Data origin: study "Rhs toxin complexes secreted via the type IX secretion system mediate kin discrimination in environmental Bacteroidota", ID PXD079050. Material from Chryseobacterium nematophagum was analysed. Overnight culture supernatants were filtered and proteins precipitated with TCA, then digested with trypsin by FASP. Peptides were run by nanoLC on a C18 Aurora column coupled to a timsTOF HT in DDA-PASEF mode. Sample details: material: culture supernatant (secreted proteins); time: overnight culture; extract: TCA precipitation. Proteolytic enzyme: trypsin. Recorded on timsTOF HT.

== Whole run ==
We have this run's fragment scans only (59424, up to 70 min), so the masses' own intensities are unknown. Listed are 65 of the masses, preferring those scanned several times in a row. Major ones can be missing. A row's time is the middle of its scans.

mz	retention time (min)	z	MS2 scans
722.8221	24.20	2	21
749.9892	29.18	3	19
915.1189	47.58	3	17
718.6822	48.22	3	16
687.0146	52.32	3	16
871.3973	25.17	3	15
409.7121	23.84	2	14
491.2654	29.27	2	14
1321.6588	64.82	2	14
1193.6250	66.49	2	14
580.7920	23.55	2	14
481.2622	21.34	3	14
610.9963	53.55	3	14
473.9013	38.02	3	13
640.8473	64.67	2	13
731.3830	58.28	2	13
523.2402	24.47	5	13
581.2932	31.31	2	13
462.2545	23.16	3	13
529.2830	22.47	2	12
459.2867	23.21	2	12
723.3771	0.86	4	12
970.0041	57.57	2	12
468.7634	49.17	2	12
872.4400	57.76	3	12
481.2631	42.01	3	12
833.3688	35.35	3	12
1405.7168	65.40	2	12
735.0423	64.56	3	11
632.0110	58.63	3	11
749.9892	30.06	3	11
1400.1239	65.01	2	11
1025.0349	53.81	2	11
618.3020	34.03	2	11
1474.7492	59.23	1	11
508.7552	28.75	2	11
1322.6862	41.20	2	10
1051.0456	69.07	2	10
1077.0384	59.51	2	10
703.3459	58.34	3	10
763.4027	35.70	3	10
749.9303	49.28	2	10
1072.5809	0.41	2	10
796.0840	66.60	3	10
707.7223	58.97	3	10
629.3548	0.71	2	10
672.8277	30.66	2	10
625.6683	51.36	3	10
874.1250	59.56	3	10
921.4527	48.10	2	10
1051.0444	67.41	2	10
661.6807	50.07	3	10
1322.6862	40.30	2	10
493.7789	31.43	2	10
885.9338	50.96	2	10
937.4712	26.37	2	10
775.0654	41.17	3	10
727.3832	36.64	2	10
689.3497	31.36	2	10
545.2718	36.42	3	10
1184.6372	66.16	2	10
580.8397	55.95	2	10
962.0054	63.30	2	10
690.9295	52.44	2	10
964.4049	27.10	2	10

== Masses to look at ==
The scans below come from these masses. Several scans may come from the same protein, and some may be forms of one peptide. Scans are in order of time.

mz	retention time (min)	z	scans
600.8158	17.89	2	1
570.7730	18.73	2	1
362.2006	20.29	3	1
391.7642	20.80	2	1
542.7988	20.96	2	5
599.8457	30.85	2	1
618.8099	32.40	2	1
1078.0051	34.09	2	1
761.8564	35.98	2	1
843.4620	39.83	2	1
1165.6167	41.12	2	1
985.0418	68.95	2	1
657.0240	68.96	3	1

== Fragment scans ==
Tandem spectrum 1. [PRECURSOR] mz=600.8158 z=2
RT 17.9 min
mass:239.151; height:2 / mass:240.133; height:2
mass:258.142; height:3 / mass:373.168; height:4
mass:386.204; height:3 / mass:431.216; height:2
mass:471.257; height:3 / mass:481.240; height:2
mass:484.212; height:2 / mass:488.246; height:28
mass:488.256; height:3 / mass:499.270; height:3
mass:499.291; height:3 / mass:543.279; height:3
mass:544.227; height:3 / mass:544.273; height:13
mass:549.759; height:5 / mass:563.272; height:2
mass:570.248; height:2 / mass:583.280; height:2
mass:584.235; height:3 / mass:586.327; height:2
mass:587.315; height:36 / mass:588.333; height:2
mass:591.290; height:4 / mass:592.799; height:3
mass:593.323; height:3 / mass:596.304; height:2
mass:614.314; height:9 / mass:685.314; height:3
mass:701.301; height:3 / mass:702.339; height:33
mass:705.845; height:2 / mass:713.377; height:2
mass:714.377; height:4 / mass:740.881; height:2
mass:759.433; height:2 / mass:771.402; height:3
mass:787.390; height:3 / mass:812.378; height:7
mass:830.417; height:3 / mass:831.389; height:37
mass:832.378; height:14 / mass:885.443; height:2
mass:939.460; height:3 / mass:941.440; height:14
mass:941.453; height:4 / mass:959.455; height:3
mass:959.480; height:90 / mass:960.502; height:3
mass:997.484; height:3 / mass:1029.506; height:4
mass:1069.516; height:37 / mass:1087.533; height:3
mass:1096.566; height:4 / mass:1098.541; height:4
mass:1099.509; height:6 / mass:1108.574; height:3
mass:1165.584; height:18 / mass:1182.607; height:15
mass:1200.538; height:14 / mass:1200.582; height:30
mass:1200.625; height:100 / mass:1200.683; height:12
Hits: unassigned

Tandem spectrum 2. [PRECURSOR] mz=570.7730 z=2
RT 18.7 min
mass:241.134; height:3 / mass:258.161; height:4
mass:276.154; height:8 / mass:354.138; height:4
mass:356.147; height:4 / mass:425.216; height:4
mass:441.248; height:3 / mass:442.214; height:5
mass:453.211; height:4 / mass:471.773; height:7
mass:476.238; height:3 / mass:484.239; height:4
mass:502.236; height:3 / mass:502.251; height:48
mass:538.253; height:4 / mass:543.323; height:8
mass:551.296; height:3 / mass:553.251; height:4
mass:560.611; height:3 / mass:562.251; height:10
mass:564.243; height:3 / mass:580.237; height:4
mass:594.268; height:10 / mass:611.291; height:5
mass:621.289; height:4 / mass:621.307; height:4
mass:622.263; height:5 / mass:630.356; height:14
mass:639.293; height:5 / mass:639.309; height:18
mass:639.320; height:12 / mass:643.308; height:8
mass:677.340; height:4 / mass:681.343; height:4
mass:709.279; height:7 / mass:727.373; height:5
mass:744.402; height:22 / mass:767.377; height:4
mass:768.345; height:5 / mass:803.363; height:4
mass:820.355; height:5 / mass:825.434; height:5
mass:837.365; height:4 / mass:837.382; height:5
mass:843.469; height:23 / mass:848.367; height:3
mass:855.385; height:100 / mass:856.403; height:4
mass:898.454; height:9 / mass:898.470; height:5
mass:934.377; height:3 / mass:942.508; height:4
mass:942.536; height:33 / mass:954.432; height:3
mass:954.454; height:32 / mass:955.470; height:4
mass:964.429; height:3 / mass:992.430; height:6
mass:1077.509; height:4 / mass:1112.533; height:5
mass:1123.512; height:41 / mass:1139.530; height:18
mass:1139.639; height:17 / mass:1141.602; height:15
Hits:
#1 WVSEHPEEK	0.99
Source protein: Bifunctional chorismate mutase/prephenate dehydratase (D1632_01555, A0A3M7LF21)
Peak identities:
- 258.161: a2
- 276.154: y2
- 354.138: internal-SEH
- 356.147: internal-PEE
- 453.211: internal-VSEH
- 484.239: y4-H2O
- 502.236: b4
- 502.251: y4
- 562.251: prec-NH3^2+
- 611.291: a5
- 621.289: b5-H2O
- 621.307: y5-H2O
- 639.293: b5
- 639.309: y5
- 768.345: y6
- 837.382: y7-H2O
- 855.385: y7
- 954.454: y8

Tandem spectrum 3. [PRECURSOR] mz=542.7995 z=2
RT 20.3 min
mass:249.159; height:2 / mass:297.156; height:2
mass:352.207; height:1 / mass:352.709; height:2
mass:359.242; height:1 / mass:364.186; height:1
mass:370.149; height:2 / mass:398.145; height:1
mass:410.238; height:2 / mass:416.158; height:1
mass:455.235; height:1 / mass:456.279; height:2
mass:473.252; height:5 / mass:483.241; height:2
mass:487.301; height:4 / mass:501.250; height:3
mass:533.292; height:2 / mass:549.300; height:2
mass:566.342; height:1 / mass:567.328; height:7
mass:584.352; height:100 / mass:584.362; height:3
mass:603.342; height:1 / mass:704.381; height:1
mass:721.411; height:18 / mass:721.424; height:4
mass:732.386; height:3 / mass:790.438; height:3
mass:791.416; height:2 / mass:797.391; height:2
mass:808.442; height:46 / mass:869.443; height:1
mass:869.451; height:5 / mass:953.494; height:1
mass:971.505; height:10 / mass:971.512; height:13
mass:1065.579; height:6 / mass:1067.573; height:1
Hits:
#1 IYSHPQALR	0.99
Source protein: Bifunctional chorismate mutase/prephenate dehydratase (D1632_01555, A0A3M7LF21)
Peak identities:
- 249.159: a2
- 297.156: internal-PQA
- 359.242: y3
- 364.186: b3
- 410.238: internal-PQAL
- 473.252: a4
- 483.241: b4-H2O
- 487.301: y4
- 501.250: b4
- 567.328: y5-NH3
- 584.352: y5
- 704.381: y6-NH3
- 721.411: y6
- 790.438: y7-H2O
- 791.416: y7-NH3
- 797.391: b7
- 808.442: y7
- 953.494: y8-H2O
- 971.505: y8

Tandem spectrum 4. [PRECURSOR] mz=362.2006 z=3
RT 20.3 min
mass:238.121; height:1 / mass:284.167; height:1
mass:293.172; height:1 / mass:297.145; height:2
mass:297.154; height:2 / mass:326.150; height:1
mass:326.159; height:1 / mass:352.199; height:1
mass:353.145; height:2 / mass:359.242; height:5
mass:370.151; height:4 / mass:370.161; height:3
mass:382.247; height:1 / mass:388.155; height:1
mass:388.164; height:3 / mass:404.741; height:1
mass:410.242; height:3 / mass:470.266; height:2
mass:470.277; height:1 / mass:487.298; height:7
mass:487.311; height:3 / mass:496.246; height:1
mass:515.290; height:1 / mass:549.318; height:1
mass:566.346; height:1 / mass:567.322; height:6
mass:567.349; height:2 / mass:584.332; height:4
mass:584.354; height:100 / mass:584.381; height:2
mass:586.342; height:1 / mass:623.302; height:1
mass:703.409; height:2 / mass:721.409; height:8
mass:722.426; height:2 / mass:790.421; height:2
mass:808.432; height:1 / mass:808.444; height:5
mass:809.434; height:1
The same neutral mass as scan 3, at another charge and at about the same time. The peaks in common include that scan's y3, y4, y5, y6 and y7.
Hits:
#1 IYSHPQALR	0.99
Source protein: Bifunctional chorismate mutase/prephenate dehydratase (D1632_01555, A0A3M7LF21)
Peak identities:
- 284.167: y5-NH3^2+
- 297.154: internal-PQA
- 359.242: y3
- 370.151: internal-YSH-H2O
- 388.164: internal-YSH
- 410.242: internal-PQAL
- 470.277: y4-NH3
- 487.298: y4
- 567.322: y5-NH3
- 584.354: y5
- 721.409: y6
- 790.421: y7-H2O
- 808.444: y7

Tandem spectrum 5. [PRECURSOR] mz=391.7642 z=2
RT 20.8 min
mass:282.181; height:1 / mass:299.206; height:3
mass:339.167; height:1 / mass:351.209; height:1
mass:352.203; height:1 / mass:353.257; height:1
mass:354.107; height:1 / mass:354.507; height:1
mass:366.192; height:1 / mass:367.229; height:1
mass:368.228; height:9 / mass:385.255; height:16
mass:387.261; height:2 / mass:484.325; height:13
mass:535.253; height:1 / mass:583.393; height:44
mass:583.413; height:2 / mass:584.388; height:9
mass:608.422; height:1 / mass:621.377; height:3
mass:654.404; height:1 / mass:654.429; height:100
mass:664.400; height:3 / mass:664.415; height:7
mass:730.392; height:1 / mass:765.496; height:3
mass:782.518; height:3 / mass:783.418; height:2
Hits:
#1 KAVVPLR	0.99
Source protein: Bifunctional chorismate mutase/prephenate dehydratase (D1632_01555, A0A3M7LF21)
Peak identities:
- 282.181: b3-NH3
- 299.206: b3
- 368.228: y3-NH3
- 385.255: y3
- 484.325: y4
- 583.393: y5
- 608.422: b6
- 654.429: y6

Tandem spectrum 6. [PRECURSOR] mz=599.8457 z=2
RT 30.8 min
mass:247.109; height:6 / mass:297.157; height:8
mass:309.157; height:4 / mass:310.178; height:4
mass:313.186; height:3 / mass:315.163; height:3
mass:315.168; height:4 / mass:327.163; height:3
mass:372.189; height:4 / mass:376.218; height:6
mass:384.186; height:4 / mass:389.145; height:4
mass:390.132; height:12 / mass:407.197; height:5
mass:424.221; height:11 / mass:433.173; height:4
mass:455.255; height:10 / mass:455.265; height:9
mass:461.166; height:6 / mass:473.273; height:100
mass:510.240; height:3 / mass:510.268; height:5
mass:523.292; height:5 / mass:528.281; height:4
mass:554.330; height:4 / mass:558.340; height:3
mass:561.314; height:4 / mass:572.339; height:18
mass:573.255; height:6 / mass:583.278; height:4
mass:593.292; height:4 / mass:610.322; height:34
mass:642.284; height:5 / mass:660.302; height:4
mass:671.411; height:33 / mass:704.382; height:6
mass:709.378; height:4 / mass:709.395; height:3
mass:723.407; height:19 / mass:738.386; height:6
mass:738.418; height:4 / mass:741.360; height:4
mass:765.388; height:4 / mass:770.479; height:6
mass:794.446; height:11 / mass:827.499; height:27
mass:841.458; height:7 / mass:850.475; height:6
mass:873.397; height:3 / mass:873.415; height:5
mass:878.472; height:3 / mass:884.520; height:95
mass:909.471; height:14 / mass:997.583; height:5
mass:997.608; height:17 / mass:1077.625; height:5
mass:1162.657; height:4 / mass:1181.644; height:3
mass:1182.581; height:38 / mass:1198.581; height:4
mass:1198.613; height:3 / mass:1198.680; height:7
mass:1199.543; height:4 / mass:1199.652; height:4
Hits:
#1 NSIGGVVVPTQK	0.99
Source protein: Bifunctional chorismate mutase/prephenate dehydratase (D1632_01555, A0A3M7LF21)
Peak identities:
- 297.157: b3-H2O
- 313.186: internal-GGVV
- 315.168: b3
- 372.189: b4
- 376.218: y3
- 455.265: y4-H2O
- 473.273: y4
- 510.268: b6-H2O
- 528.281: b6
- 554.330: y5-H2O
- 572.339: y5
- 610.322: b7-NH3
- 671.411: y6
- 709.395: b8-NH3
- 770.479: y7
- 827.499: y8
- 884.520: y9
- 997.608: y10
- 1198.680: prec
Probably co-isolated: QYDALSVNYK/2 at m/z 600.80, with y2 310.178, y3 424.221, y4 523.292, y6 723.407, y7 794.446, y8 909.471

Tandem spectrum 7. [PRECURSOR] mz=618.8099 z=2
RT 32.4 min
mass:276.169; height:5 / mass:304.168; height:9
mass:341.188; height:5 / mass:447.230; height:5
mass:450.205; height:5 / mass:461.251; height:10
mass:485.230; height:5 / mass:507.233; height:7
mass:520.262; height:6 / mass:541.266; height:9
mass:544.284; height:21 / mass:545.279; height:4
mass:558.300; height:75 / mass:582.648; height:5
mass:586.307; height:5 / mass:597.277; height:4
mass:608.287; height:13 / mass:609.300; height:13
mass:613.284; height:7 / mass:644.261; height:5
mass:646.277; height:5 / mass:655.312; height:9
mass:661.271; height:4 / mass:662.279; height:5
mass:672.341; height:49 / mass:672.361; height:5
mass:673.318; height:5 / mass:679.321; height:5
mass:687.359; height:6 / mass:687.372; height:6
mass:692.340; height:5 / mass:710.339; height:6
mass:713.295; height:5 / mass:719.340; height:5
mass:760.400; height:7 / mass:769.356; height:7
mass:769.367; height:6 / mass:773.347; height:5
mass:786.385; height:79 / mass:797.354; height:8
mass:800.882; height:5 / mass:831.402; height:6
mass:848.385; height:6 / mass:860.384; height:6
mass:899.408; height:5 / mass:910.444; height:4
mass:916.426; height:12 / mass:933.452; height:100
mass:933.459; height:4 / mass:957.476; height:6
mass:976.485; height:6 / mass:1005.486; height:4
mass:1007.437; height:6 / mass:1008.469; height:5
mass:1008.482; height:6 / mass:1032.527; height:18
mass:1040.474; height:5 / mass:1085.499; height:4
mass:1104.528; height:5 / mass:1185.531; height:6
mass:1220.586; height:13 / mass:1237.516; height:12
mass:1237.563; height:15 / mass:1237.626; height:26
Hits:
#1 GFVFNNPNATR	0.99
Source protein: Iron-sulfur cluster assembly accessory protein (D1631_02690, A0A3M7LFD5)
Peak identities:
- 276.169: y2
- 304.168: b3
- 461.251: y4
- 541.266: y5-NH3
- 558.300: y5
- 655.312: y6-NH3
- 672.341: y6
- 679.321: b6
- 769.356: y7-NH3
- 786.385: y7
- 916.426: y8-NH3
- 933.452: y8
- 1032.527: y9

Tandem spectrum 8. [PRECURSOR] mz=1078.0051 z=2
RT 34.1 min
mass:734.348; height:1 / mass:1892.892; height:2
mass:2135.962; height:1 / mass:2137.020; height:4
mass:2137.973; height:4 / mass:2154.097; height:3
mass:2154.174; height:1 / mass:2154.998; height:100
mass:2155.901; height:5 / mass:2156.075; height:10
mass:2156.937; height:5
Hits:
#1 FDNQKTDADQIFEDNNIK	0.60
Source protein: Iron-sulfur cluster assembly accessory protein (D1631_02690, A0A3M7LFD5), if the peptide is right
Peak identities:
- 734.348: b6
- 1892.892: y16
- 2154.998: prec

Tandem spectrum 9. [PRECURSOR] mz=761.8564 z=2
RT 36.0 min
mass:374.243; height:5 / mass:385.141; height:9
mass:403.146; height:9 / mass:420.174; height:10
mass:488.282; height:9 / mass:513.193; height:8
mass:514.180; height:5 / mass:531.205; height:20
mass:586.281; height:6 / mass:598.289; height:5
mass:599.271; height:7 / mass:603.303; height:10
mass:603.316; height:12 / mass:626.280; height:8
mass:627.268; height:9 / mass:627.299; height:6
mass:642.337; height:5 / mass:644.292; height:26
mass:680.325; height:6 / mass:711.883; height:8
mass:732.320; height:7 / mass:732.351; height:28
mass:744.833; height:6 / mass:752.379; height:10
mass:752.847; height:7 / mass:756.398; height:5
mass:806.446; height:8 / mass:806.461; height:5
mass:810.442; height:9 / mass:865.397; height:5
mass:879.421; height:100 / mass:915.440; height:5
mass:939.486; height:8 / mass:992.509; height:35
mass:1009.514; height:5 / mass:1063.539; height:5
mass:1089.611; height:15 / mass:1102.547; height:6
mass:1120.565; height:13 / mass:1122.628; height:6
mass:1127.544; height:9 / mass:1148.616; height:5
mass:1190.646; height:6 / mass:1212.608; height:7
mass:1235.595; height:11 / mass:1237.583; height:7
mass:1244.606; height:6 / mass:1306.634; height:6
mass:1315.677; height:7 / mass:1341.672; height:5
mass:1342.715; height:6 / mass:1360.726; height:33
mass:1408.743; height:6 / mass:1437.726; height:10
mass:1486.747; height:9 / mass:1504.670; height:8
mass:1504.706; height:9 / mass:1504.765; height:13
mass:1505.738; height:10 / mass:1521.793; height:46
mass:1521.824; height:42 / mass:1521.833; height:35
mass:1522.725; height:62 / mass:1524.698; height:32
Hits:
#1 TDADQIFEDNNIK	0.99
Source protein: Iron-sulfur cluster assembly accessory protein (D1631_02690, A0A3M7LFD5)
Peak identities:
- 374.243: y3
- 385.141: b4-H2O
- 403.146: b4
- 488.282: y4
- 513.193: b5-H2O
- 514.180: b5-NH3
- 531.205: b5
- 586.281: y5-NH3
- 603.316: y5
- 626.280: b6-H2O
- 627.268: b6-NH3
- 644.292: b6
- 732.351: y6
- 752.847: prec-H2O^2+
- 879.421: y7
- 992.509: y8
- 1102.547: y9-H2O
- 1120.565: y9
- 1235.595: y10
- 1306.634: y11

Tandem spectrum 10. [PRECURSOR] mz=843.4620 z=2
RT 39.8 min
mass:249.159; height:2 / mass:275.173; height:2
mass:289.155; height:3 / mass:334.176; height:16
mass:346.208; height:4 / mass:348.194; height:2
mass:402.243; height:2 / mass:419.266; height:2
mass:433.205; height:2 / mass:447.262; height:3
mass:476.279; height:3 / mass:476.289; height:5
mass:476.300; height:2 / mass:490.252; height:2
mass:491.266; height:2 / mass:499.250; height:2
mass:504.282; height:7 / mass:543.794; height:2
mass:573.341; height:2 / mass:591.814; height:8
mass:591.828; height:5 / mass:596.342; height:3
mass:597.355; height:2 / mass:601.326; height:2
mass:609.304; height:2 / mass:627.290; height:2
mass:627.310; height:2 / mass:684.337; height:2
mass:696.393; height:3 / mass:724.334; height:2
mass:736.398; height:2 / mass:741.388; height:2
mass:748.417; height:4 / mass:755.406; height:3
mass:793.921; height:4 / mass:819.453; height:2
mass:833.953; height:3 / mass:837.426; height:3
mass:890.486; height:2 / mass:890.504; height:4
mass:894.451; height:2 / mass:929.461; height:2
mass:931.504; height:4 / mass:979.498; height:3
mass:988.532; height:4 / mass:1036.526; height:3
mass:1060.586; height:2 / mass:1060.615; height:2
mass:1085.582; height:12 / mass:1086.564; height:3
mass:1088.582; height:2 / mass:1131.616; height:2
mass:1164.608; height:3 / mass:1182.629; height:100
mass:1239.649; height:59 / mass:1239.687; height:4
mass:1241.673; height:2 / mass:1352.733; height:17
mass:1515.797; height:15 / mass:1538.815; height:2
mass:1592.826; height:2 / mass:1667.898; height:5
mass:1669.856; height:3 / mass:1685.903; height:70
Hits:
#1 VAYLGPPGSFTHLAAGK	0.99
Source protein: Bifunctional chorismate mutase/prephenate dehydratase (D1632_01555, A0A3M7LF21)
Peak identities:
- 275.173: y3
- 334.176: b3
- 346.208: y4
- 348.194: internal-AYL
- 419.266: a4
- 447.262: b4
- 476.289: a5
- 504.282: b5
- 573.341: a6
- 591.814: y12^2+
- 596.342: y6
- 601.326: b6
- 627.290: internal-PGSFTH
- 755.406: b8
- 793.921: y16^2+
- 931.504: y9
- 988.532: y10
- 1085.582: y11
- 1164.608: y12-H2O
- 1182.629: y12
- 1239.649: y13
- 1352.733: y14
- 1515.797: y15
- 1685.903: prec

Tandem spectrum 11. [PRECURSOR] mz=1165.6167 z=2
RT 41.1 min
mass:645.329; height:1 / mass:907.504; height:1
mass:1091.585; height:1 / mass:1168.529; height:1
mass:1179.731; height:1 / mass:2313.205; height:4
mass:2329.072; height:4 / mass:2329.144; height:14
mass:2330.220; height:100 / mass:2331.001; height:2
Hits:
#1 NSLSDKVAYLGPPGSFTHLAAGK	0.60
Source protein: Bifunctional chorismate mutase/prephenate dehydratase (D1632_01555, A0A3M7LF21), if the peptide is right
Peak identities:
- 645.329: b6
- 907.504: y18^2+
- 1091.585: b10
- 2330.220: prec

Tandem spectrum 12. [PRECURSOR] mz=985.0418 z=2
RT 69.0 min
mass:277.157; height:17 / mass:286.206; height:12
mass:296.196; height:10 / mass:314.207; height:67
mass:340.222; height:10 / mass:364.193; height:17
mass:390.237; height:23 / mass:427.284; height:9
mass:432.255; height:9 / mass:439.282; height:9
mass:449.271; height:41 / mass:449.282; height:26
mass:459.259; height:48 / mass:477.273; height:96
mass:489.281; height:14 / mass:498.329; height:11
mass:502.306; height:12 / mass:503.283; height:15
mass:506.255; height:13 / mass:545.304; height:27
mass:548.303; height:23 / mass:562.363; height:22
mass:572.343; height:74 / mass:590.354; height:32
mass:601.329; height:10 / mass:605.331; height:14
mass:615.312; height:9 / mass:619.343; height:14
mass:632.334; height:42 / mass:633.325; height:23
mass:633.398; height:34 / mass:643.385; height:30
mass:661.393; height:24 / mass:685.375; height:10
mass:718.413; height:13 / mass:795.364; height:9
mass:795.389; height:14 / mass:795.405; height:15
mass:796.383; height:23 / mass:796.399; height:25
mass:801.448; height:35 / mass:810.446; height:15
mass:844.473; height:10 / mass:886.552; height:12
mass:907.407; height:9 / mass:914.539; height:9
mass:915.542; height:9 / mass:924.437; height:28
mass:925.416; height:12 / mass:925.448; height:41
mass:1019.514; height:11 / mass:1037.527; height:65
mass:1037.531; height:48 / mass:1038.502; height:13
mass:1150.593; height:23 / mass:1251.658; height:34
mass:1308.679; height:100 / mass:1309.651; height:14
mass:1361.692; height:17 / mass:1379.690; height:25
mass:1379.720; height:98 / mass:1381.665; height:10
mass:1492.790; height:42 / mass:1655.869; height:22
Hits:
#1 SILYLAGTILEYSGGLNGK	0.99
Source protein: Iron-sulfur cluster assembly accessory protein (D1631_02690, A0A3M7LFD5)
Peak identities:
- 277.157: internal-LY
- 296.196: b3-H2O
- 314.207: b3
- 390.237: internal-ILY
- 459.259: b4-H2O
- 477.273: b4
- 545.304: y6
- 562.363: a5
- 572.343: b5-H2O
- 590.354: b5
- 615.312: y7-NH3
- 632.334: y7
- 633.398: a6
- 643.385: b6-H2O
- 661.393: b6
- 718.413: b7
- 795.405: y8
- 801.448: b8-H2O
- 907.407: y9-NH3
- 914.539: b9-H2O
- 915.542: b9-H2O isotope
- 924.437: y9
- 1019.514: y10-H2O
- 1037.527: y10
- 1150.593: y11
- 1251.658: y12
- 1308.679: y13
- 1361.692: y14-H2O
- 1379.720: y14
- 1492.790: y15
- 1655.869: y16

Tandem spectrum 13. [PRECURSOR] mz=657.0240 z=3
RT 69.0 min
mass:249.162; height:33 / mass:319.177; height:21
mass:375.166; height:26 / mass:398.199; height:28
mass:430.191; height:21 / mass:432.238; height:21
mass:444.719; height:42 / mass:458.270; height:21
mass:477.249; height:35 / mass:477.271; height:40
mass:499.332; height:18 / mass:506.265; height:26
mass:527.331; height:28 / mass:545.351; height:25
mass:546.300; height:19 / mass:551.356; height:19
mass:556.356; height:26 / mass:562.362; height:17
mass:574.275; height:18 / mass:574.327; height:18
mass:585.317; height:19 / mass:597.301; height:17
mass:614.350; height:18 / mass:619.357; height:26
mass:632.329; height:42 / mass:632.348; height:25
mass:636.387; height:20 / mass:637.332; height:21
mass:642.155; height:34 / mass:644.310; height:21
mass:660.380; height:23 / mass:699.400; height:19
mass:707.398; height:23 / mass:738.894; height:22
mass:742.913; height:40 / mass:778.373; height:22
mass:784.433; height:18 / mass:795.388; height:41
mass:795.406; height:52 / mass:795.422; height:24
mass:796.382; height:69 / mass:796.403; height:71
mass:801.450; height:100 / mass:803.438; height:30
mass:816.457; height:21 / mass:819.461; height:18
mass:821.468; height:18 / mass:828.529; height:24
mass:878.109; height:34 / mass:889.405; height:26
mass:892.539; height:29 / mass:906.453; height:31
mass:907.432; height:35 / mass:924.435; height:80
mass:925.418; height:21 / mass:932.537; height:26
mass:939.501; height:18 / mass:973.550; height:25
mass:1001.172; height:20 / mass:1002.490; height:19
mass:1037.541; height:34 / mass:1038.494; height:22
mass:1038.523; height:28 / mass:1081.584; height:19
The same neutral mass as scan 12, in a different charge state and at about the same time. Recurring here: scan 12's b4, y7, y8, y9 and y10.
Hits:
#1 SILYLAGTILEYSGGLNGK	0.90
Source protein: Iron-sulfur cluster assembly accessory protein (D1631_02690, A0A3M7LFD5)
Peak identities:
- 398.199: y8^2+
- 477.271: b4
- 632.329: y7
- 778.373: y8-NH3
- 795.406: y8
- 801.450: b8-H2O
- 819.461: b8
- 907.432: y9-NH3
- 924.435: y9
- 932.537: b9
- 1037.541: y10

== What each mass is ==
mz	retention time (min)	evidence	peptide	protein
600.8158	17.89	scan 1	not assigned	-
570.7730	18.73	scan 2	WVSEHPEEK	Bifunctional chorismate mutase/prephenate dehydratase (A0A3M7LF21)
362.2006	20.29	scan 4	IYSHPQALR	Bifunctional chorismate mutase/prephenate dehydratase (A0A3M7LF21)
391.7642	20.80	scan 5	KAVVPLR	Bifunctional chorismate mutase/prephenate dehydratase (A0A3M7LF21)
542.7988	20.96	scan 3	IYSHPQALR	Bifunctional chorismate mutase/prephenate dehydratase (A0A3M7LF21)
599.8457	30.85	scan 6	NSIGGVVVPTQK	Bifunctional chorismate mutase/prephenate dehydratase (A0A3M7LF21)
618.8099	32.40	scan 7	GFVFNNPNATR	Iron-sulfur cluster assembly accessory protein (A0A3M7LFD5)
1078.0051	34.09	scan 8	FDNQKTDADQIFEDNNIK (uncertain)	Iron-sulfur cluster assembly accessory protein (A0A3M7LFD5), if the peptide is right
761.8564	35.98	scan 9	TDADQIFEDNNIK	Iron-sulfur cluster assembly accessory protein (A0A3M7LFD5)
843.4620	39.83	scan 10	VAYLGPPGSFTHLAAGK	Bifunctional chorismate mutase/prephenate dehydratase (A0A3M7LF21)
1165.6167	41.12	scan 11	NSLSDKVAYLGPPGSFTHLAAGK (uncertain)	Bifunctional chorismate mutase/prephenate dehydratase (A0A3M7LF21), if the peptide is right
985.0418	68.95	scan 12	SILYLAGTILEYSGGLNGK	Iron-sulfur cluster assembly accessory protein (A0A3M7LFD5)
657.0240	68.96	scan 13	SILYLAGTILEYSGGLNGK	Iron-sulfur cluster assembly accessory protein (A0A3M7LFD5)

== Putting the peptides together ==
- Scans 2, 3, 4, 5, 6 and 10: 5 peptides of Bifunctional chorismate mutase/prephenate dehydratase (D1632_01555, A0A3M7LF21). These scans cover residues 39-55, 82-100, 134-142 and 169-177 of its 216 residues. Scan 11 may belong here too.
- Scans 7, 9, 12 and 13: 3 peptides of Iron-sulfur cluster assembly accessory protein (D1631_02690, A0A3M7LFD5). These scans cover residues 51-63 and 70-99 of its 109 residues. Scan 8 may belong here too.